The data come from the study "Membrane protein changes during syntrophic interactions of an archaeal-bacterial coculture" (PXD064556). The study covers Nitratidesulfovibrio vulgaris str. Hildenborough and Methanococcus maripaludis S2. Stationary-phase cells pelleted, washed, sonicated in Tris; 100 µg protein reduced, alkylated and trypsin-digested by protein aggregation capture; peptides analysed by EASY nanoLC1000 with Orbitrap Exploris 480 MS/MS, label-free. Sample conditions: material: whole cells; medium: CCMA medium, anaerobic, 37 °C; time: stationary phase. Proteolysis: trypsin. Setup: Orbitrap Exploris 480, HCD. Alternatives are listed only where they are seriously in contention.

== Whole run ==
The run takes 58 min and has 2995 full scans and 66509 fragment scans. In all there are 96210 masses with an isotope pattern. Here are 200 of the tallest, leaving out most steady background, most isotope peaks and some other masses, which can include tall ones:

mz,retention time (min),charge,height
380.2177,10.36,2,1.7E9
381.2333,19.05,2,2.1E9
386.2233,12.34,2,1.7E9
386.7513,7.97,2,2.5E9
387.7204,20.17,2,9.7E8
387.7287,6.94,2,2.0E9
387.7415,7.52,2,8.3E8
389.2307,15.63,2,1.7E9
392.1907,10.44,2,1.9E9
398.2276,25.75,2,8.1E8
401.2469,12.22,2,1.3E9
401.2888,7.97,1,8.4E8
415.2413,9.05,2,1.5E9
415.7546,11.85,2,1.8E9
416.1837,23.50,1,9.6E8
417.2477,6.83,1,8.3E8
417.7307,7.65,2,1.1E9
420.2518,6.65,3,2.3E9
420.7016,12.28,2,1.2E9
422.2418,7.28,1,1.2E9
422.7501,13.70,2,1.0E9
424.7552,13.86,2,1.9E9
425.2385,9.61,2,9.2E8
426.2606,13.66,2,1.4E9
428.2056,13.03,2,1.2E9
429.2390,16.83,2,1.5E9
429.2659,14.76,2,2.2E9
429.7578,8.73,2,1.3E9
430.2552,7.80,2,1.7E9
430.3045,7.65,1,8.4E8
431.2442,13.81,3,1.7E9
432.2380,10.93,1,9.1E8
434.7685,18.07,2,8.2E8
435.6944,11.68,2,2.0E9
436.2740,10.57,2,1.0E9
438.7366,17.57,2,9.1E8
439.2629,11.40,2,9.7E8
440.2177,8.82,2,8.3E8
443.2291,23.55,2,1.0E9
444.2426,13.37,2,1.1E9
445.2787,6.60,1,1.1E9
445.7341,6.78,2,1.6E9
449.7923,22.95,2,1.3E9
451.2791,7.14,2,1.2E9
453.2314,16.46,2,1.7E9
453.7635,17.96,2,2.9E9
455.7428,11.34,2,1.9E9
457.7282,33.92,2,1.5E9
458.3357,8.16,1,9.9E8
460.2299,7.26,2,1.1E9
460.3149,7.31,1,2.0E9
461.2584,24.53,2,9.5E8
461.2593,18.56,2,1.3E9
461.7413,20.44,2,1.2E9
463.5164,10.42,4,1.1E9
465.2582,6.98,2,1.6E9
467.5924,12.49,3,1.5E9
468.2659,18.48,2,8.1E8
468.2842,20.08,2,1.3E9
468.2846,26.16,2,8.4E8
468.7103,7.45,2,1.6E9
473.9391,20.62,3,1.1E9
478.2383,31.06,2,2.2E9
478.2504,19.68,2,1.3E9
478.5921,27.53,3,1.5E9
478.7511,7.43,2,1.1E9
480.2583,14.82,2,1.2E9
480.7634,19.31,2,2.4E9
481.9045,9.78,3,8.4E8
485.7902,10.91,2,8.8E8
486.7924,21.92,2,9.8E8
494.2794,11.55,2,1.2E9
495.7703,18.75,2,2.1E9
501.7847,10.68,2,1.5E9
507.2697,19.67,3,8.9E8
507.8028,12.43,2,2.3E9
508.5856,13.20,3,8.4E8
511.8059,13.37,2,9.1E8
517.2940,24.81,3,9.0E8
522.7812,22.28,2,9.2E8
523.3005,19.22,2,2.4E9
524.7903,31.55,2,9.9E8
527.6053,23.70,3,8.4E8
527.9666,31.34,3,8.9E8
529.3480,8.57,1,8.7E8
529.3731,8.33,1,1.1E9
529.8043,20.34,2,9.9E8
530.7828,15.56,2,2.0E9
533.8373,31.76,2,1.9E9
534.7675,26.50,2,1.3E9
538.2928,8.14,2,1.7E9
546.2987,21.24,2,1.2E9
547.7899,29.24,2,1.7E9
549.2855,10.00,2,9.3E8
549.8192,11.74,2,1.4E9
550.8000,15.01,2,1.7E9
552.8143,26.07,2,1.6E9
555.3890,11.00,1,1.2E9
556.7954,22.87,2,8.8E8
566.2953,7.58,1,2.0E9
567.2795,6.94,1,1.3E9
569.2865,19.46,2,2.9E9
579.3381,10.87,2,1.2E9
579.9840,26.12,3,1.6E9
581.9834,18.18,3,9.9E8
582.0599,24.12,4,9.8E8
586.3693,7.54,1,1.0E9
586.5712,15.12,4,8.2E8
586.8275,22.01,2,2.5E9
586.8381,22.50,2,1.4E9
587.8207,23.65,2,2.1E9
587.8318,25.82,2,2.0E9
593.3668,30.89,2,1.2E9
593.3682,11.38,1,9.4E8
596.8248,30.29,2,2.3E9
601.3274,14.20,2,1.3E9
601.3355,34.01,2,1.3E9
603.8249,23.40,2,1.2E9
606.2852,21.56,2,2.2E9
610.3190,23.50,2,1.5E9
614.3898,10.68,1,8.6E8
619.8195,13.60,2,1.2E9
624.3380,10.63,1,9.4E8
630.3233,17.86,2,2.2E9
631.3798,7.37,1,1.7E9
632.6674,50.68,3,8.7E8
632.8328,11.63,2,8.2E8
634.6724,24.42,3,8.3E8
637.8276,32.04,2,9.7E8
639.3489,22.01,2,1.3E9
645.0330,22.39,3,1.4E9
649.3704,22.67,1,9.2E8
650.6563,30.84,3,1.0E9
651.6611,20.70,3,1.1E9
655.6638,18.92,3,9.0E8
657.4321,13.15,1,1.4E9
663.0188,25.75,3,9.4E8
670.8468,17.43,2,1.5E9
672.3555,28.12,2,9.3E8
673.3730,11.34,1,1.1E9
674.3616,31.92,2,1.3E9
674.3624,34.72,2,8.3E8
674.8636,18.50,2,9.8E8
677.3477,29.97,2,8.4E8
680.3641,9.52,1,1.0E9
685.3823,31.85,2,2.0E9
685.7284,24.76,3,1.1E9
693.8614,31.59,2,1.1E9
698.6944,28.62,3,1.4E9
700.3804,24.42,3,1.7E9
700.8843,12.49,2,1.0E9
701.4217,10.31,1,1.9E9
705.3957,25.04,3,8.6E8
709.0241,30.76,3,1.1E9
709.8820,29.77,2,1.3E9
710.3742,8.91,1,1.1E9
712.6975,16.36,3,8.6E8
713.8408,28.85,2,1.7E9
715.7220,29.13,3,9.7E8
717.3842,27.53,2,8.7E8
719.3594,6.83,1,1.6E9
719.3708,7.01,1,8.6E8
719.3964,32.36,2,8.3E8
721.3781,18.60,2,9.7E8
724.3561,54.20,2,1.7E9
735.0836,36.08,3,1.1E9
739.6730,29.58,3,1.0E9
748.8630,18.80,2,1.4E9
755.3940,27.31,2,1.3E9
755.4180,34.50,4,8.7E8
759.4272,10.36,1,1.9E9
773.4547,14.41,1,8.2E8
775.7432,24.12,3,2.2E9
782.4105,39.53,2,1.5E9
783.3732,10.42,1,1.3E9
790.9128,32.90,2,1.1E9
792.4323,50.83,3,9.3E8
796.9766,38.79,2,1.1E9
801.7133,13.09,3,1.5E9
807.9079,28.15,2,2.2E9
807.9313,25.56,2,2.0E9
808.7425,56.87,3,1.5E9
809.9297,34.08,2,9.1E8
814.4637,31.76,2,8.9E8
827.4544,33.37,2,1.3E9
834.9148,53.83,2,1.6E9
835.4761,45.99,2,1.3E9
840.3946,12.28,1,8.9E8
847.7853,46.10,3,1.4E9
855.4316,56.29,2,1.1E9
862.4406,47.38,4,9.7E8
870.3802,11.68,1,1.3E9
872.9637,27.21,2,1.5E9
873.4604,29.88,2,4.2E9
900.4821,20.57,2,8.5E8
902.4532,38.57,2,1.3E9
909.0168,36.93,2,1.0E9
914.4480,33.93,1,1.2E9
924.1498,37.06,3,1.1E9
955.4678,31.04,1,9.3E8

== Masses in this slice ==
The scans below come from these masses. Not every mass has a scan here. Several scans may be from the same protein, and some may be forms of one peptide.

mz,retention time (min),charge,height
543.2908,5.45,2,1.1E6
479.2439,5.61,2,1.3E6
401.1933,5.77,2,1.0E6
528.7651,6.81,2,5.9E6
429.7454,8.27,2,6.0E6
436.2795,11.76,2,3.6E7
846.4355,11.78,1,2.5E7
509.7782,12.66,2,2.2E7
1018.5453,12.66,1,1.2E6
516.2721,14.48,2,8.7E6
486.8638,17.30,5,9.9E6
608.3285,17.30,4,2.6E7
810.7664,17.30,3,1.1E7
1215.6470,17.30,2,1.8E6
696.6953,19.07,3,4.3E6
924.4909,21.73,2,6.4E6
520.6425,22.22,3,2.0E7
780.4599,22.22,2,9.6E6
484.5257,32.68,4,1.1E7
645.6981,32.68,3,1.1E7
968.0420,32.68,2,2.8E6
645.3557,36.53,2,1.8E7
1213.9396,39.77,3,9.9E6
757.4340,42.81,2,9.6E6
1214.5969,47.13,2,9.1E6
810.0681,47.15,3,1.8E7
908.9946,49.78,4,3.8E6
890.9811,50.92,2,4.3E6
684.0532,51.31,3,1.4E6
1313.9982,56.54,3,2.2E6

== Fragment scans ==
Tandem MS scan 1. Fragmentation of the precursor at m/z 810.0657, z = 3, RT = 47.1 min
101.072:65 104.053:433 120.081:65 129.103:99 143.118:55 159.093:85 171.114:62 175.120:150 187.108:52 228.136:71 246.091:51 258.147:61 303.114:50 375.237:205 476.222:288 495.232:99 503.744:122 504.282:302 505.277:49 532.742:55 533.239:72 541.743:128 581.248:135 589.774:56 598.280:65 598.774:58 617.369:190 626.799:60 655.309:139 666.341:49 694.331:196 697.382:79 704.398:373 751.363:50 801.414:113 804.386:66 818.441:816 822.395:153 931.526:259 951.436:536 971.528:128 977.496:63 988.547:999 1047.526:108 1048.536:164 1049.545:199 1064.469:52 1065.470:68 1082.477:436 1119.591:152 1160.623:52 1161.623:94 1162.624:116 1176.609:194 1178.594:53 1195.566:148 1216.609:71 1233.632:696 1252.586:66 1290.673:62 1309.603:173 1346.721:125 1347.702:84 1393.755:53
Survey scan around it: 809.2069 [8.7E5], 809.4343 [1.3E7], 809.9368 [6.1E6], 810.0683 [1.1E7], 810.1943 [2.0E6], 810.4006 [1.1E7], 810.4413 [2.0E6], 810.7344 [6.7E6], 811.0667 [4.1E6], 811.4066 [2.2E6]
Peptide: AWGHEIQEMLGGMGLNSIESLR (0.99)
Annotation: {"101.072": "Q immonium", "104.053": "M immonium", "143.118": "int LG-28", "159.093": "W immonium", "171.114": "int LG", "175.120": "y1", "228.136": "int LN", "246.091": "int GGM", "303.114": "int GGMG", "375.237": "y3", "476.222": "b8^2", "504.282": "y4", "532.742": "b9-18^2", "533.239": "b9-18^2 iso1", "541.743": "b9^2", "581.248": "b5", "589.774": "b10-17^2", "598.280": "b10^2", "617.369": "y5", "626.799": "b11^2", "655.309": "b12^2", "666.341": "a6", "694.331": "b6", "704.398": "y6", "801.414": "y7-17", "804.386": "precursor-17^3", "818.441": "y7", "822.395": "b7", "931.526": "y8", "951.436": "b8", "971.528": "y9-17", "988.547": "y9", "1064.469": "b9-18", "1065.470": "b9-18 iso1", "1082.477": "b9", "1119.591": "y10", "1176.609": "y11", "1195.566": "b10", "1216.609": "y12-17", "1233.632": "y12", "1252.586": "b11", "1309.603": "b12", "1346.721": "y13"}

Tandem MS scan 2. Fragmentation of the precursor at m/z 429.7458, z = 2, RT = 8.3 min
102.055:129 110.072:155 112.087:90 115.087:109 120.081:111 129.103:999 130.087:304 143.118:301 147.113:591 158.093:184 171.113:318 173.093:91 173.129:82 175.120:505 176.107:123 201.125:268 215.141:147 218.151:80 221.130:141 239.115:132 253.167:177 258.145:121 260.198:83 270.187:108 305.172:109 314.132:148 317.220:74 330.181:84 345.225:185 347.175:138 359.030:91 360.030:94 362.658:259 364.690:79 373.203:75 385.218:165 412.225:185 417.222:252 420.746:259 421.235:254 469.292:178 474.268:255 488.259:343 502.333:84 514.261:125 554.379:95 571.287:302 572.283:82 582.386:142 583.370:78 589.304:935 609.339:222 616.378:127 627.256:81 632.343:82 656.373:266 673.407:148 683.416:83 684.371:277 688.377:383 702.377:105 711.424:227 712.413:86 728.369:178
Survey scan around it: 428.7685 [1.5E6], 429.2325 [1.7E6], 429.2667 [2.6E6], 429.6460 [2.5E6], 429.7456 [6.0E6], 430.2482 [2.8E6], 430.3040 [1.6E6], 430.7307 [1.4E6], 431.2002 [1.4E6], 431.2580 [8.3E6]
Peptide: LRDEGIR (0.90)
Annotation: {"102.055": "E immonium", "112.087": "R-17 immonium", "158.093": "y1-17", "175.120": "y1", "253.167": "b2-17", "345.225": "y3", "364.690": "y6-17^2", "373.203": "y6^2", "385.218": "b3", "420.746": "precursor-18^2", "421.235": "precursor-17^2", "474.268": "y4", "514.261": "b4", "571.287": "b5", "589.304": "y5", "656.373": "a6", "684.371": "b6", "728.369": "y6-17"}

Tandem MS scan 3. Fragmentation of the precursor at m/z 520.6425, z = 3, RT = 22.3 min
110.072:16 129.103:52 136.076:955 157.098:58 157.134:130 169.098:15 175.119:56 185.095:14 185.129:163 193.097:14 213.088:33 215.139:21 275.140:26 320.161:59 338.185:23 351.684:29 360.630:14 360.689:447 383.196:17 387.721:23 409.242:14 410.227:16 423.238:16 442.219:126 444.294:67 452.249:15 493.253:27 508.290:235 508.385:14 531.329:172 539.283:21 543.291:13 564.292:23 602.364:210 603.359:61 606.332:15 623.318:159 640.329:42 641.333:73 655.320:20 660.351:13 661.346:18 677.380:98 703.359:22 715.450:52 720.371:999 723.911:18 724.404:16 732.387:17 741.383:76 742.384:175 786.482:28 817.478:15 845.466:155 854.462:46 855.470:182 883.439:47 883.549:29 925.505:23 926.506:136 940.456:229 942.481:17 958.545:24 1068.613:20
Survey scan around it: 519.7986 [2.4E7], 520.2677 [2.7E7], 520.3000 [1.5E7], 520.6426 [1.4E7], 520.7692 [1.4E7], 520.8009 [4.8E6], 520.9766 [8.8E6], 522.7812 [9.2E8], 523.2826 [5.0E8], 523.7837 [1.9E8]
Peptide: IAAVHNAPAIASGIVR (0.99)
Annotation: {"110.072": "H immonium", "157.134": "a2", "175.119": "y1", "185.129": "b2", "387.721": "b8^2", "423.238": "b9^2", "444.294": "y4", "531.329": "y5", "602.364": "y6", "606.332": "b6", "660.351": "b7-17", "677.380": "b7", "715.450": "y7", "723.911": "y15^2", "786.482": "y8", "845.466": "b9", "883.549": "y9", "958.545": "b10", "1068.613": "y11"}
Probable second peptide in the scan: VGYPDGLYR, charge 2, m/z 520.27; its peaks: b2 157.098, b3 320.161, y2 338.185, y4 508.290, y5 623.318, y6 720.371, y7 883.439, y8 940.456

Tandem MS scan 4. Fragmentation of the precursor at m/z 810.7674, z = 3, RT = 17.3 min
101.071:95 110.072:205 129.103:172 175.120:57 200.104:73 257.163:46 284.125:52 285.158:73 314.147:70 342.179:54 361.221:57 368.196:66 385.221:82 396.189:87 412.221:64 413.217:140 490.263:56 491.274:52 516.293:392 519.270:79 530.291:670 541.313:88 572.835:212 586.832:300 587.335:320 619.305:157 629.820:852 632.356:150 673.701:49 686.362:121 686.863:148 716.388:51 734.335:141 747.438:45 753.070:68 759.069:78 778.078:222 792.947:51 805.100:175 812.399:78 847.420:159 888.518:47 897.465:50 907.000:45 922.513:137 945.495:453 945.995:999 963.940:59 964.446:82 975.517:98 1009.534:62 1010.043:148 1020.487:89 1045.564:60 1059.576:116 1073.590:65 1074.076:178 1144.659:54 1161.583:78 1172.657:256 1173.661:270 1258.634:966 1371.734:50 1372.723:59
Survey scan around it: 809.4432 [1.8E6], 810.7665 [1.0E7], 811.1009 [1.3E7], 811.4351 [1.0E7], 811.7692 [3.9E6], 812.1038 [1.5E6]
Peptide: VGQGAKPGIGGHLPGEKIDEEVSR (0.99)
Annotation: {"101.071": "Q immonium", "110.072": "H immonium", "129.103": "a2", "175.120": "y1", "257.163": "a3", "284.125": "int PGE", "285.158": "b3", "314.147": "int GQGA", "342.179": "b4", "361.221": "y3", "385.221": "a5", "396.189": "b5-17", "412.221": "int PGEK", "413.217": "b5", "490.263": "y4", "519.270": "int PGIGGH", "530.291": "b12^2", "541.313": "b6", "586.832": "b13^2", "587.335": "b13^2 iso1", "619.305": "y5", "629.820": "y11^2", "686.362": "y12^2", "686.863": "y12^2 iso1", "734.335": "y6", "847.420": "y7", "922.513": "b11", "945.495": "y18^2", "945.995": "y18^2 iso1", "975.517": "y8", "1009.534": "y19^2", "1059.576": "b12", "1144.659": "a13", "1161.583": "y10", "1172.657": "b13", "1173.661": "b13 iso1", "1258.634": "y11"}

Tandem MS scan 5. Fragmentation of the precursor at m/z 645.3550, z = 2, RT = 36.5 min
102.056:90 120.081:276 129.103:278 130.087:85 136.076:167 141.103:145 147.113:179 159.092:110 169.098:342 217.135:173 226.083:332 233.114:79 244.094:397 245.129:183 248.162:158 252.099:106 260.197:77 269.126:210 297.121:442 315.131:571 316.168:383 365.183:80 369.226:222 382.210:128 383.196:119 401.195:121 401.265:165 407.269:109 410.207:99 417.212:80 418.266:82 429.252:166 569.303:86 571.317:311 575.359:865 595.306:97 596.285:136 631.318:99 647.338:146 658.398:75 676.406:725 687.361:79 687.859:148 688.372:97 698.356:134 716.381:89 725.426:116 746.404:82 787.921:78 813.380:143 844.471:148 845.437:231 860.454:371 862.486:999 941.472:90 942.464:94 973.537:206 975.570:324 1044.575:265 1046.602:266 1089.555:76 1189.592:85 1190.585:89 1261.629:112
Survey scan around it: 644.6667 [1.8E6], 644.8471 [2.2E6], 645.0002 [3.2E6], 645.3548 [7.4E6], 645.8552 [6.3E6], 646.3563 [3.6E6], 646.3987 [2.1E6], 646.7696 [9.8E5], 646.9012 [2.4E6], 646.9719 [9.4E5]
Peptide: ENALWTPAFIK (0.99)
Annotation: {"102.056": "a1", "120.081": "F immonium", "129.103": "y1-18", "130.087": "y1-17", "141.103": "int PA-28", "147.113": "y1", "159.092": "W immonium", "169.098": "int PA", "226.083": "b2-18", "244.094": "b2", "260.197": "y2", "297.121": "b3-18", "315.131": "b3", "316.168": "int PAF", "407.269": "y3", "410.207": "b4-18", "417.212": "int TPAF", "429.252": "int PAFI", "575.359": "y5", "596.285": "b5-18", "658.398": "y6-18", "676.406": "y6", "844.471": "y7-18", "862.486": "y7", "975.570": "y8", "1046.602": "y9"}
Probable second peptide in the scan: SGVDSIIATFKDEAEPPR, charge 3, m/z 644.67; its peaks: y3 369.226, y5 569.303, y7 813.380, y8 941.472, y10 1189.592

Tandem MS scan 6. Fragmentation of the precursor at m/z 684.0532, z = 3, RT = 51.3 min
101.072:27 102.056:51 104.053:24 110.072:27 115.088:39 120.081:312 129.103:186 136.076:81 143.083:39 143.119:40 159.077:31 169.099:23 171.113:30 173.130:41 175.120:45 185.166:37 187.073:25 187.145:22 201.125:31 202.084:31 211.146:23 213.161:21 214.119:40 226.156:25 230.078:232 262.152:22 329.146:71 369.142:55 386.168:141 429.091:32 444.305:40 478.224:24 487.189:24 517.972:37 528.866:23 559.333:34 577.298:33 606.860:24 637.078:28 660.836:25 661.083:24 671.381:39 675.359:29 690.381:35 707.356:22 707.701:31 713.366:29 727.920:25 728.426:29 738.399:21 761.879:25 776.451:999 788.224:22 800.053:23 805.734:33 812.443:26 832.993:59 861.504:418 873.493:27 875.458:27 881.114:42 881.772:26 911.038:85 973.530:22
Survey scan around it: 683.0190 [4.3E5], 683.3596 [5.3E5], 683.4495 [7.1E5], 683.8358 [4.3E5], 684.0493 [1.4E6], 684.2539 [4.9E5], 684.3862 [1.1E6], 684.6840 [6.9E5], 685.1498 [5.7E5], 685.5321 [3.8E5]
Peptide: DNVGIPIELALAAVDDRLR (0.99)
Annotation: {"102.056": "E immonium", "115.088": "int AA-28", "143.083": "int AA", "143.119": "int GI-28", "171.113": "int GI", "175.120": "y1", "202.084": "a2", "211.146": "int IP", "214.119": "int NV", "230.078": "b2", "329.146": "b3", "369.142": "b4-17", "386.168": "b4", "444.305": "y3", "559.333": "y4", "606.860": "y11^2", "671.381": "y12^2", "727.920": "y13^2", "728.426": "y13^2 iso1", "776.451": "y14^2", "832.993": "y15^2", "861.504": "y16^2", "911.038": "y17^2"}

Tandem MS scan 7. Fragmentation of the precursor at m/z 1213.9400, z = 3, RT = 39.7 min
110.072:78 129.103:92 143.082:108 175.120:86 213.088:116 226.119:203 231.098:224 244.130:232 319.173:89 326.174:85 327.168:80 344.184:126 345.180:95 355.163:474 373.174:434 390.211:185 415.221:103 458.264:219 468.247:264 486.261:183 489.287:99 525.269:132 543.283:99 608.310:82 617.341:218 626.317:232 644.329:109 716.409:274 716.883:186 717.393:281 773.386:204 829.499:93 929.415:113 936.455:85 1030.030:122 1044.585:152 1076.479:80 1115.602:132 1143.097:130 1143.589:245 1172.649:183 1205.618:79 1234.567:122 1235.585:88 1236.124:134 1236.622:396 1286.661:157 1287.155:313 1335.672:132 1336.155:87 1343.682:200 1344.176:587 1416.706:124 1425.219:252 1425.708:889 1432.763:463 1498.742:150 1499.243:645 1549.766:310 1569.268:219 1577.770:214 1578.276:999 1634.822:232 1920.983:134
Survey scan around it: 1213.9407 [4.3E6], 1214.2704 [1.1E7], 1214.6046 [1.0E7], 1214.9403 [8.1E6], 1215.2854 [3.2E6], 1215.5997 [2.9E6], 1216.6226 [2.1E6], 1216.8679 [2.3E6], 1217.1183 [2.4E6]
Peptide: AATELGTFYNTGEGGLHPDLYPYGANTIVQVASGR (0.99)
Annotation: {"110.072": "H immonium", "143.082": "b2", "175.120": "y1", "213.088": "int PD", "226.119": "b3-18", "231.098": "int TE", "244.130": "b3", "319.173": "y3", "326.174": "int PDL", "344.184": "int TEL", "345.180": "a4", "355.163": "b4-18", "373.174": "b4", "390.211": "y4", "415.221": "int ATEL", "458.264": "a5", "468.247": "b5-18", "486.261": "b5", "489.287": "y5", "525.269": "b6-18", "543.283": "b6", "617.341": "y6", "626.317": "b7-18", "644.329": "b7", "716.409": "y7", "716.883": "y14^2", "773.386": "b8-18", "829.499": "y8", "936.455": "b9-18", "1044.585": "y10", "1143.097": "y22^2", "1143.589": "y22^2 iso1", "1172.649": "y12", "1234.567": "b23^2", "1236.124": "y24^2", "1286.661": "y25^2", "1287.155": "y25^2 iso1", "1343.682": "y26^2", "1344.176": "y26^2 iso1", "1416.706": "y27-17^2", "1425.219": "y27^2", "1432.763": "y14", "1498.742": "y28^2", "1569.268": "y30-17^2", "1577.770": "y30^2", "1920.983": "y18"}

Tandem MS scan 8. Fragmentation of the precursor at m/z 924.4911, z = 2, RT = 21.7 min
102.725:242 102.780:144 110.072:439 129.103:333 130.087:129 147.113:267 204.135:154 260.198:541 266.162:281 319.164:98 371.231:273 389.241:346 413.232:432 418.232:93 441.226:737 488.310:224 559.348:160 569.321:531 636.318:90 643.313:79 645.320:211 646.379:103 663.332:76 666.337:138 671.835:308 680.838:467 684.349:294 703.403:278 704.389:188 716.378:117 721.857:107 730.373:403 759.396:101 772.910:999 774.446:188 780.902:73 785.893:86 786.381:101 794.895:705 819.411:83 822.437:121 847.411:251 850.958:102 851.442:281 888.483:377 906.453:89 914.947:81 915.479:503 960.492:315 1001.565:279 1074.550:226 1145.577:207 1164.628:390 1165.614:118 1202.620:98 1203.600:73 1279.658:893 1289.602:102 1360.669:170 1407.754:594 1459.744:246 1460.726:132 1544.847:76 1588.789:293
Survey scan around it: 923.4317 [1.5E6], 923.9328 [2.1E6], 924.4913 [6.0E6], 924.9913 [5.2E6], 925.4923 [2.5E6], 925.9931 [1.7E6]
Peptide: FGVHKDYLNAGSAVEIK (0.99)
Annotation: {"110.072": "H immonium", "129.103": "y1-18", "130.087": "y1-17", "147.113": "y1", "260.198": "y2", "266.162": "int HK", "371.231": "y3-18", "389.241": "y3", "413.232": "a4", "441.226": "b4", "488.310": "y4", "559.348": "y5", "569.321": "b5", "636.318": "b12-18^2", "645.320": "b12^2", "646.379": "y6", "666.337": "b6-18", "671.835": "b13-18^2", "680.838": "b13^2", "684.349": "b6", "703.403": "y7", "721.857": "b14-17^2", "730.373": "b14^2", "772.910": "y14^2", "774.446": "y8", "785.893": "b15-18^2", "786.381": "b15-17^2", "794.895": "b15^2", "822.437": "y15^2", "847.411": "b7", "850.958": "y16^2", "851.442": "b16^2", "888.483": "y9", "915.479": "precursor-18^2", "960.492": "b8", "1001.565": "y10", "1074.550": "b9", "1145.577": "b10", "1164.628": "y11", "1279.658": "y12", "1360.669": "b13", "1407.754": "y13", "1459.744": "b14", "1588.789": "b15"}

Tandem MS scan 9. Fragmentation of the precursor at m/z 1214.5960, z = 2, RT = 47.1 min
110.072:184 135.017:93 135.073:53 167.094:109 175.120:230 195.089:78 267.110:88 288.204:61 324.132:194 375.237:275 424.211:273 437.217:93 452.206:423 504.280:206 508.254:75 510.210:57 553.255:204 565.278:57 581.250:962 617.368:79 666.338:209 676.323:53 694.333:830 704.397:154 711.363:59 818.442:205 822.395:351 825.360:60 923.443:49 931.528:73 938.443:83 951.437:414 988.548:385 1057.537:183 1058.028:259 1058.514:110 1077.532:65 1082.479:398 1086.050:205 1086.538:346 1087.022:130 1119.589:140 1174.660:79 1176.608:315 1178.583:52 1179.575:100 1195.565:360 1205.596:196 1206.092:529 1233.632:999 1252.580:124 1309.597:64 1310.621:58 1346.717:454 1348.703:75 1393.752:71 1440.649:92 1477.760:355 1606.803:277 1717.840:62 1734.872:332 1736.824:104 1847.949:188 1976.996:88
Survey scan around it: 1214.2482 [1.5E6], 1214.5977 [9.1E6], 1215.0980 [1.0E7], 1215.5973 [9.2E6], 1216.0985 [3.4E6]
The same neutral mass as scan 1, at another charge and at about the same time. Shared peaks include scan 1's y6, y7, y8, y9, y10, y11, y12 and y13.
Peptide: AWGHEIQEMLGGMGLNSIESLR (0.99)
Annotation: {"110.072": "H immonium", "167.094": "int GH-28", "175.120": "y1", "195.089": "int GH", "267.110": "int HE", "288.204": "y2", "324.132": "int GHE", "375.237": "y3", "424.211": "a4", "437.217": "int GHEI", "452.206": "b4", "504.280": "y4", "508.254": "int HEIQ", "510.210": "int WGHE", "553.255": "a5", "581.250": "b5", "617.368": "y5", "666.338": "a6", "676.323": "b6-18", "694.333": "b6", "704.397": "y6", "818.442": "y7", "822.395": "b7", "923.443": "a8", "931.528": "y8", "951.437": "b8", "988.548": "y9", "1057.537": "y19^2", "1077.532": "y20-17^2", "1082.479": "b9", "1119.589": "y10", "1176.608": "y11", "1195.565": "b10", "1205.596": "precursor-18^2", "1206.092": "precursor-17^2", "1233.632": "y12", "1252.580": "b11", "1309.597": "b12", "1346.717": "y13", "1440.649": "b13", "1477.760": "y14", "1606.803": "y15", "1717.840": "y16-17", "1734.872": "y16", "1847.949": "y17", "1976.996": "y18"}

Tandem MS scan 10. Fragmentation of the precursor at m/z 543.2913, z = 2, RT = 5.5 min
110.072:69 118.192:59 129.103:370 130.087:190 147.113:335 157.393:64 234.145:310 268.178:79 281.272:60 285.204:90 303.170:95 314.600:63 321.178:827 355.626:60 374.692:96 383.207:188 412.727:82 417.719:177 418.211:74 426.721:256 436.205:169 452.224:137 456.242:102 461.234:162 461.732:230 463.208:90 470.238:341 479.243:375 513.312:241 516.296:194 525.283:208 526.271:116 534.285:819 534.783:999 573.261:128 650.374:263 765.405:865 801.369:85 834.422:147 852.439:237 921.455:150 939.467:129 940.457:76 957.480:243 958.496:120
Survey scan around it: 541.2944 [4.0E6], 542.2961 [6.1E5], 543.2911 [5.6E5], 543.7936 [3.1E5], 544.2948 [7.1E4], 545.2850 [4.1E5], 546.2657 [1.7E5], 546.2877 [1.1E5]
Peptide: KRVEHDSSK (0.99)
Annotation: {"110.072": "H immonium", "129.103": "y1-18", "130.087": "y1-17", "147.113": "y1", "234.145": "y2", "268.178": "b2-17", "285.204": "b2", "303.170": "y3-18", "321.178": "y3", "374.692": "b6-17^2", "383.207": "b6^2", "417.719": "b7-18^2", "418.211": "b7-17^2", "426.721": "b7^2", "436.205": "y4", "461.234": "b8-18^2", "470.238": "b8^2", "479.243": "y8^2", "513.312": "b4", "534.285": "precursor-18^2", "534.783": "precursor-17^2", "573.261": "y5", "650.374": "b5", "765.405": "b6", "801.369": "y7", "834.422": "b7-18", "852.439": "b7", "921.455": "b8-18", "939.467": "b8", "940.457": "y8-17", "957.480": "y8"}

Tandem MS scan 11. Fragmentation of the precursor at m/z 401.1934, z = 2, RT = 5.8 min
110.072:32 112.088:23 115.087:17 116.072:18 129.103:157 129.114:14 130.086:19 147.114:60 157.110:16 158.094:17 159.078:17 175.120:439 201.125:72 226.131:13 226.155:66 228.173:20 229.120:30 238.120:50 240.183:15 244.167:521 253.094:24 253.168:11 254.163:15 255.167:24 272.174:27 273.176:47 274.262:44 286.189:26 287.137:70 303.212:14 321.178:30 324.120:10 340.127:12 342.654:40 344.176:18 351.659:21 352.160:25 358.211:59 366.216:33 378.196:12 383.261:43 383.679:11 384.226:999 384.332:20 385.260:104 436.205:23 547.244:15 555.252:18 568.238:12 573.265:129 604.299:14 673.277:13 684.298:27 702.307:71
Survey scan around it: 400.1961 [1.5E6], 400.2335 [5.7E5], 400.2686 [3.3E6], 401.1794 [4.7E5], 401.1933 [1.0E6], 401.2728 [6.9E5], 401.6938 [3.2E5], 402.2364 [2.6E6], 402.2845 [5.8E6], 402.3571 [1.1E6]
Against scan 10, the neutral mass is about 284.20 Da lighter. Shared peaks include scan 10's y1, y3, y4 and y5. Moved by the same mass: that scan's b4 to 229.120 (b2 here), b7 to 568.238 (b5 here).
Peptide: VEHDSSK (0.99)
Annotation: {"110.072": "H immonium", "129.103": "y1-18", "130.086": "y1-17", "147.114": "y1", "201.125": "a2", "229.120": "b2", "287.137": "y5^2", "321.178": "y3", "342.654": "y6-18^2", "351.659": "y6^2", "436.205": "y4", "555.252": "y5-18", "568.238": "b5", "573.265": "y5", "684.298": "y6-18", "702.307": "y6"}

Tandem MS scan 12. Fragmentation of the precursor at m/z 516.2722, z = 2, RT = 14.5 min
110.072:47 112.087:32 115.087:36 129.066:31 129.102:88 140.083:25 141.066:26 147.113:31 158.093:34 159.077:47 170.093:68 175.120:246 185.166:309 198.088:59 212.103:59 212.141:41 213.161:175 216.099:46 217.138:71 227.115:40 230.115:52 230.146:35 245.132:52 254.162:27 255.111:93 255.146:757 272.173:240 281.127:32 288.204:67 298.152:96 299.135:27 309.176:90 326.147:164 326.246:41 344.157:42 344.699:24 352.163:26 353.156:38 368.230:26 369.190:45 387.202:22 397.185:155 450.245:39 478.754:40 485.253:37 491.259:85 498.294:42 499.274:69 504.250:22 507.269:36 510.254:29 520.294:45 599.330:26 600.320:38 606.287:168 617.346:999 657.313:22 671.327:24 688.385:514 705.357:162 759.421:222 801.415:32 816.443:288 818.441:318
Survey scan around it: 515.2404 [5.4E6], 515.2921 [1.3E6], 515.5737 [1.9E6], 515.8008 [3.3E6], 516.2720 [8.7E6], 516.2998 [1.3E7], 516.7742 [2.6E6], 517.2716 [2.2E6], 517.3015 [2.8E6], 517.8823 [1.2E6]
Peptide: GGTGAAPTMIR (0.99)
Annotation: {"112.087": "R-17 immonium", "129.066": "int GA", "141.066": "int GT-18", "158.093": "y1-17", "159.077": "int GT", "175.120": "y1", "198.088": "b3-18", "212.103": "int TGA-18", "216.099": "b3", "217.138": "int MI-28", "230.115": "int TGA", "245.132": "int MI", "255.111": "b4-18", "288.204": "y2", "309.176": "y5^2", "326.147": "b5-18", "344.157": "b5", "344.699": "y6^2", "397.185": "b6-18", "450.245": "y9-18^2", "478.754": "y10-18^2", "507.269": "precursor-18^2", "520.294": "y4", "600.320": "y5-17", "617.346": "y5", "688.385": "y6", "759.421": "y7", "816.443": "y8"}

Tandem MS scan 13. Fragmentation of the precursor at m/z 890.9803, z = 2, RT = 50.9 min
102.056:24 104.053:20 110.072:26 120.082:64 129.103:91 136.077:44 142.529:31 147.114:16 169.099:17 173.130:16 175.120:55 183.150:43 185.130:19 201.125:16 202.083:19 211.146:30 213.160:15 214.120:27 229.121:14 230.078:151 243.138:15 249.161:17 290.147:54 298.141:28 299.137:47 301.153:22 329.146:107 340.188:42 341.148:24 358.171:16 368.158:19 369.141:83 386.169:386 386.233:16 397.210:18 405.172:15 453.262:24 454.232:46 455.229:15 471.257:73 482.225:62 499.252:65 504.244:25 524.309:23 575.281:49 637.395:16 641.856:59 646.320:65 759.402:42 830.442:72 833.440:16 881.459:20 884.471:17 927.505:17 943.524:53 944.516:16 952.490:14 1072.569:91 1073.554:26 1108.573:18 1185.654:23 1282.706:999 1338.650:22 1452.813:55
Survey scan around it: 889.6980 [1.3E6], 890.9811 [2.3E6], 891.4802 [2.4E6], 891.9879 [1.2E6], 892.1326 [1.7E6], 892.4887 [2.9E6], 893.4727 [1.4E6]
Against scan 6, this peptide measures about 269.19 Da lighter. Shared peaks include that scan's b2, b3, b4 and y1. Shifted by that mass, divided by the ion's charge: that scan's y4 to 290.147 (y2 here), y14^2 to 641.856 (y12^2 here).
Peptide: DNVGIPIELALAAVDDR (0.99)
Annotation: {"102.056": "E immonium", "175.120": "y1", "183.150": "int IP-28", "185.130": "int LA", "202.083": "a2", "211.146": "int IP", "214.120": "int NV", "230.078": "b2", "290.147": "y2", "301.153": "a3", "329.146": "b3", "340.188": "int PIE", "358.171": "a4", "368.158": "b4-18", "369.141": "b4-17", "386.169": "b4", "405.172": "y3", "471.257": "a5", "482.225": "b5-17", "499.252": "b5", "504.244": "y4", "524.309": "int PIELA", "575.281": "y5", "637.395": "int PIELAL", "641.856": "y12^2", "646.320": "y6", "759.402": "y7", "830.442": "y8", "943.524": "y9", "1072.569": "y10", "1185.654": "y11", "1282.706": "y12", "1452.813": "y14"}

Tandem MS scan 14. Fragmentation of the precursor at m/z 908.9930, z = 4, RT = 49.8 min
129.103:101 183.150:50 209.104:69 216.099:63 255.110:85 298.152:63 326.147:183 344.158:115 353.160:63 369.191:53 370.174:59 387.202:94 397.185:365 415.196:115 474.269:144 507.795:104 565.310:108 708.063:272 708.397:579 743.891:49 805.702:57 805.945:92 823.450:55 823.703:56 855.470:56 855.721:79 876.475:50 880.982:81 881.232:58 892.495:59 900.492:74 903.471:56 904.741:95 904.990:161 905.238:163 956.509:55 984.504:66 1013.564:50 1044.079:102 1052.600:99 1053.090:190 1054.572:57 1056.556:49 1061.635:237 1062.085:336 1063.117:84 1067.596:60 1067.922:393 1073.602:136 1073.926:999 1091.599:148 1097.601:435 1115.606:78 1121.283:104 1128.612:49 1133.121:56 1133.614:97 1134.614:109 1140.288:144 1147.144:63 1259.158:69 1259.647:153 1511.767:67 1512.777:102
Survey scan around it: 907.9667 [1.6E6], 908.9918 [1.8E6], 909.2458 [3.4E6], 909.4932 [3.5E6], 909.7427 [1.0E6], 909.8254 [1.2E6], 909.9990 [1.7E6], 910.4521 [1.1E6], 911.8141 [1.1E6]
Peptide: GGTGAAPTMIRDNVGIPIELALAAVDDRLRDEGIR (0.60)
Annotation: {"216.099": "b3", "255.110": "b4-18", "326.147": "b5-18", "344.158": "b5", "387.202": "a6", "397.185": "b6-18", "415.196": "b6", "474.269": "y4", "507.795": "y8^2", "565.310": "y9^2", "708.063": "y19^3", "708.397": "y19^3 iso1", "904.741": "precursor-17^4", "904.990": "precursor-17^4 iso1", "905.238": "precursor-17^4 iso2", "1511.767": "b16", "1512.777": "b16 iso1"}

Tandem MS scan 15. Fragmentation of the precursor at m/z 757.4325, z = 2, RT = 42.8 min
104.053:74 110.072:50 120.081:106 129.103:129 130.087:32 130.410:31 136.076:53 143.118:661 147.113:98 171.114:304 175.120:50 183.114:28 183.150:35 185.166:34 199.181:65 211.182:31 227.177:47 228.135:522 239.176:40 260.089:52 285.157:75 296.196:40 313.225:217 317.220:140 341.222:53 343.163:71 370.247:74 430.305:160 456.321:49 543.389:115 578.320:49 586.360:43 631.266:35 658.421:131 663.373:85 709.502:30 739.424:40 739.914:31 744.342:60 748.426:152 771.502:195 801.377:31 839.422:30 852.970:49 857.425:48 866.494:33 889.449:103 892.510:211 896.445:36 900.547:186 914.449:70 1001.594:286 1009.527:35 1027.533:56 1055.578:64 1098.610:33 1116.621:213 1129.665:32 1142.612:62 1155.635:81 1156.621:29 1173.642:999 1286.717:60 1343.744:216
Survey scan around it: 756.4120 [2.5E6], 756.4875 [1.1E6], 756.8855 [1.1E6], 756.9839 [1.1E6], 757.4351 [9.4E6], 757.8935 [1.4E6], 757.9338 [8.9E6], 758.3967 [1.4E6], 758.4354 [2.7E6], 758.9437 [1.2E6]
Peptide: GIGLGDTELDILGIK (0.99)
Annotation: {"129.103": "y1-18", "130.087": "y1-17", "143.118": "a2", "147.113": "y1", "171.114": "b2", "199.181": "int IL-28", "227.177": "int IL", "228.135": "b3", "313.225": "a4", "317.220": "y3", "341.222": "b4", "343.163": "int GLGD", "430.305": "y4", "543.389": "y5", "578.320": "y11-18^2", "658.421": "y6", "663.373": "y13-18^2", "748.426": "precursor-18^2", "771.502": "y7", "900.547": "y8", "1001.594": "y9", "1098.610": "y10-18", "1116.621": "y10", "1155.635": "y11-18", "1156.621": "y11-17", "1173.642": "y11", "1286.717": "y12", "1343.744": "y13"}
Probable second peptide in the scan: SGDLSYPIFNFVR, charge 2, m/z 757.89; its peaks: y1 175.120, b3 260.089, y7 892.510, y8 1055.578, y9 1142.612

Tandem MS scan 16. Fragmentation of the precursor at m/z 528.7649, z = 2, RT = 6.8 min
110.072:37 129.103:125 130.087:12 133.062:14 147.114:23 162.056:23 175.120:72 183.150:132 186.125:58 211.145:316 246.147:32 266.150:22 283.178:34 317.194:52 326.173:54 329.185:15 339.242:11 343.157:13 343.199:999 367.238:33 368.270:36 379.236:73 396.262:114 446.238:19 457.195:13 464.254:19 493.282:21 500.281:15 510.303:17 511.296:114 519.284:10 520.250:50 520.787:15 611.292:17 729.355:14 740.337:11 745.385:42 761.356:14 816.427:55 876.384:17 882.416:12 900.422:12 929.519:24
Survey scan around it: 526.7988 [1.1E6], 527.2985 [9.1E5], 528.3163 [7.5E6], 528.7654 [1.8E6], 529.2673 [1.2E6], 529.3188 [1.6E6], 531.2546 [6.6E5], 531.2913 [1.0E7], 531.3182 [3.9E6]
Peptide: RQNPDEAAR (0.90)
Annotation: {"175.120": "y1", "317.194": "y3", "446.238": "y4", "520.250": "precursor-17^2", "611.292": "b5", "740.337": "b6", "882.416": "b8", "900.422": "y8"}

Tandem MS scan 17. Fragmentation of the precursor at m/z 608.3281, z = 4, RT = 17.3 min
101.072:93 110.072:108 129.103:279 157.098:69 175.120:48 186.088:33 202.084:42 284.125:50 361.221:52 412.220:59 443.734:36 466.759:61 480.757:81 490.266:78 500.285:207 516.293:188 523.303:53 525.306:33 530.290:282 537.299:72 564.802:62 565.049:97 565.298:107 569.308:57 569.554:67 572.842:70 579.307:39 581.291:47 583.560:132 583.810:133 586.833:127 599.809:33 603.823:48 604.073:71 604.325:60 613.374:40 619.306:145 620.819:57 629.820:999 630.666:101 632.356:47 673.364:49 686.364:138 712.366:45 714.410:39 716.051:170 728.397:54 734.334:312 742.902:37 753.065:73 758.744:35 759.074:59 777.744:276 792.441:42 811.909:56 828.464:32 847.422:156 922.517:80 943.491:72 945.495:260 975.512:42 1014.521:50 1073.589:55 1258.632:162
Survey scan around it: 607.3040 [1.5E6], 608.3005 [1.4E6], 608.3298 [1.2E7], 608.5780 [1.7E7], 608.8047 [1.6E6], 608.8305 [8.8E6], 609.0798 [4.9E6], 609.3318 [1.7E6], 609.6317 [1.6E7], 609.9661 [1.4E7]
Same neutral mass as scan 4, in a different charge state and at about the same time. Recurring here: scan 4's y5, y6, y7, y8, y11, y11^2, y12^2 and y18^2.
Peptide: VGQGAKPGIGGHLPGEKIDEEVSR (0.99)
Annotation: {"101.072": "Q immonium", "110.072": "H immonium", "129.103": "a2", "157.098": "b2", "175.120": "y1", "186.088": "int GQ", "284.125": "int PGE", "361.221": "y3", "412.220": "int PGEK", "490.266": "y4", "523.303": "b6-18", "525.306": "int PGEKI", "530.290": "b12^2", "569.308": "y22^4", "569.554": "y22^4 iso1", "579.307": "y16^3", "581.291": "y10^2", "583.560": "y23^4", "583.810": "y23^4 iso1", "586.833": "b13^2", "603.823": "precursor-18^4", "604.073": "precursor-17^4", "604.325": "precursor-17^4 iso1", "619.306": "y5", "620.819": "y11-18^2", "629.820": "y11^2", "630.666": "y18^3", "673.364": "y19^3", "686.364": "y12^2", "716.051": "y21^3", "728.397": "b16^2", "734.334": "y6", "758.744": "y22^3", "759.074": "y22^3 iso1", "777.744": "y23^3", "792.441": "b17^2", "811.909": "y15^2", "847.422": "y7", "922.517": "b11", "945.495": "y18^2", "975.512": "y8", "1258.632": "y11"}

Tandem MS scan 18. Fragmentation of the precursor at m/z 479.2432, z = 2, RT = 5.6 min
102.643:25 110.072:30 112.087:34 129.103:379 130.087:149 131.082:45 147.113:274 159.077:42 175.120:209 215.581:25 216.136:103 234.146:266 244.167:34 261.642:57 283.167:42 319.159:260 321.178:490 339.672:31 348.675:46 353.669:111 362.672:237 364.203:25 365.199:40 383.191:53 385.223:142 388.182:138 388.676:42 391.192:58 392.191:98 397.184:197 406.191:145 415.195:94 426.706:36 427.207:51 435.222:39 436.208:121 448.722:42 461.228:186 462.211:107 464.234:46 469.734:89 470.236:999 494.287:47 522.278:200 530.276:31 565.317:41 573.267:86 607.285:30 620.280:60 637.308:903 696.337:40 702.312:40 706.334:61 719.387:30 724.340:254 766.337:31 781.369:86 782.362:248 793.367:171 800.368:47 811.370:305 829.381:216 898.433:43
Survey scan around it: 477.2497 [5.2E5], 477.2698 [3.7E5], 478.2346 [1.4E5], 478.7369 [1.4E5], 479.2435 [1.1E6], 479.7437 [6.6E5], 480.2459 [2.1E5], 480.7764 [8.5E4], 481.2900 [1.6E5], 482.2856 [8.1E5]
Against scan 10, the neutral mass is about 128.10 Da lighter. Recurring here: that scan's y1, y2, y3, y4 and y5. Moved by the same mass, divided by the ion's charge: that scan's b4 to 385.223 (b3 here), b5 to 522.278 (b4 here), b6 to 637.308 (b5 here), b6^2 to 319.159 (b5^2 here), b7 to 724.340 (b6 here).
Peptide: RVEHDSSK (0.99)
Annotation: {"110.072": "H immonium", "112.087": "R-17 immonium", "129.103": "y1-18", "130.087": "y1-17", "147.113": "y1", "216.136": "y2-18", "234.146": "y2", "261.642": "b4^2", "319.159": "b5^2", "321.178": "y3", "353.669": "b6-18^2", "362.672": "b6^2", "385.223": "b3", "392.191": "y7-18^2", "397.184": "b7-18^2", "406.191": "b7^2", "436.208": "y4", "470.236": "precursor-18^2", "494.287": "a4", "522.278": "b4", "573.267": "y5", "620.280": "b5-17", "637.308": "b5", "702.312": "y6", "706.334": "b6-18", "724.340": "b6", "793.367": "b7-18", "811.370": "b7"}

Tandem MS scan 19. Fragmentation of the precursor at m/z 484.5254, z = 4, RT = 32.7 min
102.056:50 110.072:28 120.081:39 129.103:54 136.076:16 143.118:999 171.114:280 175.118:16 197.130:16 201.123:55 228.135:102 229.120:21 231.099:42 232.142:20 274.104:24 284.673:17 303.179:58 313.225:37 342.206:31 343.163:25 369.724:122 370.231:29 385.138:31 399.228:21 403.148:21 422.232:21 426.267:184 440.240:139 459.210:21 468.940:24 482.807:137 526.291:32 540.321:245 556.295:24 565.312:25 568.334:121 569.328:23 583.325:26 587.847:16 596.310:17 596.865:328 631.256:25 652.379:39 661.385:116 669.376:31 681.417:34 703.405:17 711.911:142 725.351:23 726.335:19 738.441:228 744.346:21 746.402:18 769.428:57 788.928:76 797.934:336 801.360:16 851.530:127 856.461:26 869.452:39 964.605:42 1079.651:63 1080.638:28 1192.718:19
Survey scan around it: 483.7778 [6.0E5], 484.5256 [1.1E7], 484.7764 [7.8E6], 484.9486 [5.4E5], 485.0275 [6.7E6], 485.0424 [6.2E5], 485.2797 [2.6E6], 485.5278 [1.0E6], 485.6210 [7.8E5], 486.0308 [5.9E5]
Relative to scan 15, this peptide measures about 421.22 Da heavier. The peaks in common include that scan's b2 and b3. Shifted by that mass: that scan's y1 to 568.334 (y5 here), y3 to 738.441 (y7 here), y4 to 851.530 (y8 here), y5 to 964.605 (y9 here), y6 to 1079.651 (y10 here).
Peptide: GIGLGDTELDILGIKHAGR (0.99)
Annotation: {"102.056": "E immonium", "110.072": "H immonium", "143.118": "a2", "171.114": "b2", "175.118": "y1", "201.123": "int LD-28", "228.135": "b3", "229.120": "int LD", "231.099": "int TE", "232.142": "y2", "274.104": "int GDT", "284.673": "y5^2", "303.179": "y3", "342.206": "int LDI", "343.163": "int GLGD", "369.724": "y7^2", "399.228": "int DILG", "403.148": "int GDTE", "426.267": "y8^2", "440.240": "y4", "459.210": "int DTEL", "482.807": "y9^2", "540.321": "y10^2", "568.334": "y5", "596.310": "b7-18", "596.865": "y11^2", "652.379": "y12-18^2", "661.385": "y12^2", "681.417": "y6", "703.405": "y13-17^2", "711.911": "y13^2", "725.351": "b8-18", "738.441": "y7", "769.428": "y14^2", "788.928": "y15-18^2", "797.934": "y15^2", "851.530": "y8", "964.605": "y9", "1079.651": "y10", "1192.718": "y11"}

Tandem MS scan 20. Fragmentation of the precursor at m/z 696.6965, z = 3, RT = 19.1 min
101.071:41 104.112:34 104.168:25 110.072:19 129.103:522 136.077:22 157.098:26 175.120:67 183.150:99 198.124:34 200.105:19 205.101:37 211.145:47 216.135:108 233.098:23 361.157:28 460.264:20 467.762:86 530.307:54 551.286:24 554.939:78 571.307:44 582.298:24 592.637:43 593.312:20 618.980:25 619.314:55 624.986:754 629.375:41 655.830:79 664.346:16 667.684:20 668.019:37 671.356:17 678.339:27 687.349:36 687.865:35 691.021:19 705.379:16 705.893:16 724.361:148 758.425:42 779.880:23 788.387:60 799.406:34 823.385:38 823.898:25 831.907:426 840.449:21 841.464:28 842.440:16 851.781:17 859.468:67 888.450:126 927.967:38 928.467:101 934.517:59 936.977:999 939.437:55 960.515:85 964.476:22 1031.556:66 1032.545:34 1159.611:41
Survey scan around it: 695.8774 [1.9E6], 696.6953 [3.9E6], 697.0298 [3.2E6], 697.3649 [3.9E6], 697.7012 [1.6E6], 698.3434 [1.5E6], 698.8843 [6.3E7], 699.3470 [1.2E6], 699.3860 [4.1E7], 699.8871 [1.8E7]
Peptide: SKPISQHFNDFVVERER (0.99)
Annotation: {"101.071": "Q immonium", "110.072": "H immonium", "157.098": "b3^2", "175.120": "y1", "183.150": "int PI-28", "198.124": "b2-18", "211.145": "int PI", "216.135": "b2", "460.264": "y3", "467.762": "y7^2", "582.298": "y9^2", "592.637": "y14^3", "624.986": "y15^3", "655.830": "y10^2", "667.684": "y16^3", "668.019": "y16^3 iso1", "671.356": "y5-17", "691.021": "precursor-17^3", "724.361": "y11^2", "779.880": "y12-17^2", "788.387": "y12^2", "831.907": "y13^2", "888.450": "y14^2", "927.967": "y15-18^2", "928.467": "y15-17^2", "934.517": "y7", "936.977": "y15^2"}
Probable second peptide in the scan: TMQATTEVGNAIR, charge 2, m/z 696.35; its peaks: b2 233.098, b3 361.157, y5 530.307, y6 629.375, y7 758.425, y8 859.468, y9 960.515, y10 1031.556, y11 1159.611

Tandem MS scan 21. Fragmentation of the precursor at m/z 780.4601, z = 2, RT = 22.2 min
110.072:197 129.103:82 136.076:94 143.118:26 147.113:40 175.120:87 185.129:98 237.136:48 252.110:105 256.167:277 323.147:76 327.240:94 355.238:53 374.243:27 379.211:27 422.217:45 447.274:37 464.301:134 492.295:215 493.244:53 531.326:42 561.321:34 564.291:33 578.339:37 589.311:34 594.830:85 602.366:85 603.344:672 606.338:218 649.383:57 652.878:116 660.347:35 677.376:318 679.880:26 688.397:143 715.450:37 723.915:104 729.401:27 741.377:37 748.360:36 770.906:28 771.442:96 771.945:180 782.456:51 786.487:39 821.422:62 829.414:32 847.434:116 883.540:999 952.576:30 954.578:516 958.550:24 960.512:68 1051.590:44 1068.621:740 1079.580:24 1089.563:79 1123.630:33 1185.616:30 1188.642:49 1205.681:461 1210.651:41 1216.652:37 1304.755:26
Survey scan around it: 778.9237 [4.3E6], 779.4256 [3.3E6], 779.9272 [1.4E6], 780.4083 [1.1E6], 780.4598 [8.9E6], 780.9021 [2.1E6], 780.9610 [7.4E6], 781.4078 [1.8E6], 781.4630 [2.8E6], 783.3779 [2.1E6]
Same neutral mass as scan 3, at another charge and at about the same time. Recurring here: that scan's y1, y5, y6, y7, y8, y9, y11 and y15^2.
Peptide: IAAVHNAPAIASGIVR (0.99)
Annotation: {"110.072": "H immonium", "175.120": "y1", "185.129": "b2", "237.136": "int VH", "252.110": "int HN", "256.167": "b3", "323.147": "int HNA", "327.240": "a4", "355.238": "b4", "379.211": "int AAVH", "422.217": "int AVHN", "464.301": "a5", "492.295": "b5", "531.326": "y5", "589.311": "b6-17", "594.830": "y12-17^2", "602.366": "y6", "603.344": "y12^2", "606.338": "b6", "649.383": "a7", "652.878": "y13^2", "660.347": "b7-17", "677.376": "b7", "679.880": "y14-17^2", "688.397": "y14^2", "715.450": "y7", "723.915": "y15^2", "771.945": "precursor-17^2", "786.487": "y8", "883.540": "y9", "954.578": "y10", "958.550": "b10", "1051.590": "y11-17", "1068.621": "y11", "1205.681": "y12", "1304.755": "y13"}

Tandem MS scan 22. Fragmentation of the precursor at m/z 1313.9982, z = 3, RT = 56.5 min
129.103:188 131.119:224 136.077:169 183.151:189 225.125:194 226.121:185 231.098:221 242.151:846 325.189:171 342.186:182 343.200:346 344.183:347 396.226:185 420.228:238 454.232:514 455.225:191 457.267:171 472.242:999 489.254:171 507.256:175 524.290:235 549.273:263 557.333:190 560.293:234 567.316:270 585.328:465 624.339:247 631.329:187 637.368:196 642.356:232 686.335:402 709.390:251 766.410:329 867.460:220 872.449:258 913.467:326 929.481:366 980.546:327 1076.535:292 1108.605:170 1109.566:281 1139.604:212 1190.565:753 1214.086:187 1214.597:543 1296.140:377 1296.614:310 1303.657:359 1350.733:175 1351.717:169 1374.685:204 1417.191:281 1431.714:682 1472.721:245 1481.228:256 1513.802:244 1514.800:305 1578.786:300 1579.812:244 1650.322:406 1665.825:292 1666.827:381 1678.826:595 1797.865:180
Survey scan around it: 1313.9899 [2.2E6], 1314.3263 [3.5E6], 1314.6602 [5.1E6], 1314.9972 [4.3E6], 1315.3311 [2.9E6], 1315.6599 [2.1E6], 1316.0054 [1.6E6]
Peptide: LQTEIGPQLQLEYPIMFAAMSFGAINYNLHEAMAK (0.99)
Annotation: {"129.103": "y1-18", "136.077": "Y immonium", "225.125": "b2-17", "226.121": "int PQ", "231.098": "int TE", "242.151": "b2", "325.189": "b3-18", "342.186": "int PIM", "343.200": "b3", "344.183": "int TEI", "396.226": "int IGPQ", "420.228": "y4", "454.232": "b4-18", "472.242": "b4", "489.254": "int PIMF", "549.273": "y5", "557.333": "a5", "560.293": "int PIMFA", "567.316": "b5-18", "585.328": "b5", "624.339": "b6-18", "631.329": "int PIMFAA", "642.356": "b6", "686.335": "y6", "709.390": "int PQLQLE", "867.460": "b8", "913.467": "y8", "980.546": "b9", "1076.535": "y9", "1108.605": "b10", "1190.565": "y10", "1214.086": "y22^2", "1303.657": "y11", "1350.733": "b12", "1374.685": "y12", "1431.714": "y13", "1513.802": "b13", "1514.800": "b13 iso1", "1578.786": "y14", "1665.825": "y15", "1666.827": "y15 iso1"}

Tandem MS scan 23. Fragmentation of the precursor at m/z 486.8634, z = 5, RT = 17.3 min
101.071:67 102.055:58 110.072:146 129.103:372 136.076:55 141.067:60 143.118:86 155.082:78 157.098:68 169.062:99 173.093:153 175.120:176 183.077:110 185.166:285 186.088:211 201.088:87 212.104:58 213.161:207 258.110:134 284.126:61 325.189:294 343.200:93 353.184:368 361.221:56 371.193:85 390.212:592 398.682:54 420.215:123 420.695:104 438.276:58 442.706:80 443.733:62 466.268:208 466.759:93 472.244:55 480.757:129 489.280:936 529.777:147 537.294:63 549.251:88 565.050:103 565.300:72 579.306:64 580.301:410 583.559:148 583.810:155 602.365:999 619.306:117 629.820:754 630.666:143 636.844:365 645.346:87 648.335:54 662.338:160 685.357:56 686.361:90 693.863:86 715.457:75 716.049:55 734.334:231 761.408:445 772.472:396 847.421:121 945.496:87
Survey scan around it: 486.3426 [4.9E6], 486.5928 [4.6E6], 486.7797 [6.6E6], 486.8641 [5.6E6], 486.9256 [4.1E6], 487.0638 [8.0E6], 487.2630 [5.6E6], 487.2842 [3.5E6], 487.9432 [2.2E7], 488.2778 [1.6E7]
Same neutral mass as scan 4, in a different charge state and at about the same time. Shared peaks include scan 4's y1, y3, y5, y6, y7, y11^2, y12^2 and y18^2.
Peptide: VGQGAKPGIGGHLPGEKIDEEVSR (0.90)
Annotation: {"101.071": "Q immonium", "102.055": "E immonium", "110.072": "H immonium", "129.103": "a2", "157.098": "b2", "175.120": "y1", "284.126": "int PGE", "325.189": "int PGIG", "361.221": "y3", "420.215": "y11^3", "579.306": "y16^3", "619.306": "y5", "629.820": "y11^2", "630.666": "y18^3", "686.361": "y12^2", "716.049": "y21^3", "734.334": "y6", "847.421": "y7", "945.496": "y18^2"}
Probable second peptide in the scan: EAGLLVSQR, charge 2, m/z 486.78; its peaks: b2 201.088, b3 258.110, b4 371.193, y3 390.212, y4 489.280, y5 602.365, y7 772.472

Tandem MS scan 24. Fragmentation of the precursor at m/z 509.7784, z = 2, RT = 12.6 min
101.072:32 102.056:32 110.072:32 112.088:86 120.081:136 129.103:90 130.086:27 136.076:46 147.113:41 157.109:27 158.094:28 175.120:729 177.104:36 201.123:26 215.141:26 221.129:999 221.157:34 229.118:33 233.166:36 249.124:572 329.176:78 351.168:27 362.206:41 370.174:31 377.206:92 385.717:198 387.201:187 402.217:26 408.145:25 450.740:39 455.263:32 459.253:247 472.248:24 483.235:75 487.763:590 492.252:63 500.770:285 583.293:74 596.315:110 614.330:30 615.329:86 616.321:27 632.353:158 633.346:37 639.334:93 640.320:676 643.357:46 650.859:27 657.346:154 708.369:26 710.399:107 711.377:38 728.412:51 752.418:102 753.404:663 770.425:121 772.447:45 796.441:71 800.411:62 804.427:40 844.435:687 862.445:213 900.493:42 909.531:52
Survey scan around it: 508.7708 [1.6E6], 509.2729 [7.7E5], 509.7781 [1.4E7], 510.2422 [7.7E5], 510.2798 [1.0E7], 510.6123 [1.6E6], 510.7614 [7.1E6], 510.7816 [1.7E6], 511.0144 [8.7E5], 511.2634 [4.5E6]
Peptide: TFLGGRPDR (0.99)
Annotation: {"112.088": "R-17 immonium", "120.081": "F immonium", "157.109": "y1-18", "158.094": "y1-17", "175.120": "y1", "221.129": "a2", "249.124": "b2", "329.176": "y6^2", "362.206": "b3", "370.174": "y3-17", "377.206": "y7-17^2", "385.717": "y7^2", "387.201": "y3", "450.740": "y8-17^2", "459.253": "y8^2", "500.770": "precursor-18^2", "583.293": "y5-17", "615.329": "b6-17", "632.353": "b6", "639.334": "y6-18", "640.320": "y6-17", "657.346": "y6", "752.418": "y7-18", "753.404": "y7-17", "770.425": "y7", "844.435": "b8"}

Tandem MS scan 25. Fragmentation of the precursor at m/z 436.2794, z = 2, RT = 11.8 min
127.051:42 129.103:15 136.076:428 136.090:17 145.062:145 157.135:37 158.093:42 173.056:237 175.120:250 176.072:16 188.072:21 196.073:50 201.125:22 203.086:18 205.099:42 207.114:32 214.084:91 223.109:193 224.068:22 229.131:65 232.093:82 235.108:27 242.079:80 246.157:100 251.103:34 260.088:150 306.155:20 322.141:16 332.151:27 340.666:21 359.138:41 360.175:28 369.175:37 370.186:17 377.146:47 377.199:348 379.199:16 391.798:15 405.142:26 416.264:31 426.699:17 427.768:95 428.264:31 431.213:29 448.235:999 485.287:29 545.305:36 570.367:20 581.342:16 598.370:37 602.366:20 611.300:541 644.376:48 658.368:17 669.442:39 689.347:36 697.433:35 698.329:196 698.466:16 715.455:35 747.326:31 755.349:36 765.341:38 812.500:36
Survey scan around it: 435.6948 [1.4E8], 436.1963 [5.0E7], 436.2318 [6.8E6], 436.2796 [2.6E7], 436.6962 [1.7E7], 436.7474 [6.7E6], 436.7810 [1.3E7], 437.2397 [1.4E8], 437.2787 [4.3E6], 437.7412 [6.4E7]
Peptide: RLTNLVR (0.75)
Annotation: {"158.093": "y1-17", "175.120": "y1", "427.768": "precursor-17^2", "485.287": "b4", "581.342": "b5-17", "598.370": "b5", "602.366": "y5", "669.442": "a6", "697.433": "b6", "715.455": "y6"}
Probable second peptide in the scan: DGSYAMAR, charge 2, m/z 435.69; its peaks: b2 173.056, y2 246.157, b3 260.088, y3 377.199, y4 448.235, y5 611.300, y6 698.329

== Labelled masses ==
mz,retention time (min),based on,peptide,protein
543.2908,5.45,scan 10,KRVEHDSSK,glutamate synthase (NADPH) (Q72B16)
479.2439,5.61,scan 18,RVEHDSSK,glutamate synthase (NADPH) (Q72B16)
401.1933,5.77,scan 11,VEHDSSK,glutamate synthase (NADPH) (Q72B16)
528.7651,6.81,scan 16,RQNPDEAAR,glutamate synthase (NADPH) (Q72B16)
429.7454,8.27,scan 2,LRDEGIR,glutamate synthase (NADPH) (Q72B16)
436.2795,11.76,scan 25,RLTNLVR (uncertain),"glutamate synthase (NADPH) (Q72B16), if the peptide is right"
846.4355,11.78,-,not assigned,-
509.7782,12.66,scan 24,TFLGGRPDR,glutamate synthase (NADPH) (Q72B16)
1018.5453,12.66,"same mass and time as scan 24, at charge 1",TFLGGRPDR,glutamate synthase (NADPH) (Q72B16)
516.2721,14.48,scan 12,GGTGAAPTMIR,glutamate synthase (NADPH) (Q72B16)
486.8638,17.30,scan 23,VGQGAKPGIGGHLPGEKIDEEVSR,glutamate synthase (NADPH) (Q72B16)
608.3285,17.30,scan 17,VGQGAKPGIGGHLPGEKIDEEVSR,glutamate synthase (NADPH) (Q72B16)
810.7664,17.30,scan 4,VGQGAKPGIGGHLPGEKIDEEVSR,glutamate synthase (NADPH) (Q72B16)
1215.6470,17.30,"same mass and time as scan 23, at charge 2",VGQGAKPGIGGHLPGEKIDEEVSR,glutamate synthase (NADPH) (Q72B16)
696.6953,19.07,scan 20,SKPISQHFNDFVVERER,glutamate synthase (NADPH) (Q72B16)
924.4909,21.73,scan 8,FGVHKDYLNAGSAVEIK,glutamate synthase (NADPH) (Q72B16)
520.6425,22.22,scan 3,IAAVHNAPAIASGIVR,glutamate synthase (NADPH) (Q72B16)
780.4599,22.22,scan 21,IAAVHNAPAIASGIVR,glutamate synthase (NADPH) (Q72B16)
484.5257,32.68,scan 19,GIGLGDTELDILGIKHAGR,glutamate synthase (NADPH) (Q72B16)
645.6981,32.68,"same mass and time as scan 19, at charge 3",GIGLGDTELDILGIKHAGR,glutamate synthase (NADPH) (Q72B16)
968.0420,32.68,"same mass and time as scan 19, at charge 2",GIGLGDTELDILGIKHAGR,glutamate synthase (NADPH) (Q72B16)
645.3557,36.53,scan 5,ENALWTPAFIK,glutamate synthase (NADPH) (Q72B16)
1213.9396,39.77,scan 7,AATELGTFYNTGEGGLHPDLYPYGANTIVQVASGR,glutamate synthase (NADPH) (Q72B16)
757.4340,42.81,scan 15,GIGLGDTELDILGIK,glutamate synthase (NADPH) (Q72B16)
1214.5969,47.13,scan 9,AWGHEIQEMLGGMGLNSIESLR,glutamate synthase (NADPH) (Q72B16)
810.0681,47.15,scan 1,AWGHEIQEMLGGMGLNSIESLR,glutamate synthase (NADPH) (Q72B16)
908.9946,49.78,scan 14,GGTGAAPTMIRDNVGIPIELALAAVDDRLRDEGIR (uncertain),"glutamate synthase (NADPH) (Q72B16), if the peptide is right"
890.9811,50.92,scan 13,DNVGIPIELALAAVDDR,glutamate synthase (NADPH) (Q72B16)
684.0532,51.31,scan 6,DNVGIPIELALAAVDDRLR,glutamate synthase (NADPH) (Q72B16)
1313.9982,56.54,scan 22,LQTEIGPQLQLEYPIMFAAMSFGAINYNLHEAMAK,glutamate synthase (NADPH) (Q72B16)

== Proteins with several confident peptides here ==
- Scans 1, 2, 3, 4, 5, 6, 7, 8, 9, 10, 11, 12, 13, 15, 16, 17, 18, 19, 20, 21, 22, 23 and 24: 19 peptides of glutamate synthase (NADPH) (DVU_1823, Q72B16, Nitratidesulfovibrio vulgaris). These scans cover residues 3-19, 44-52, 79-89, 141-149, 161-271, 317-332, 345-379, 444-452, 460-481 and 489-507 of its 507 residues. Scans 14 and 25 may belong here too.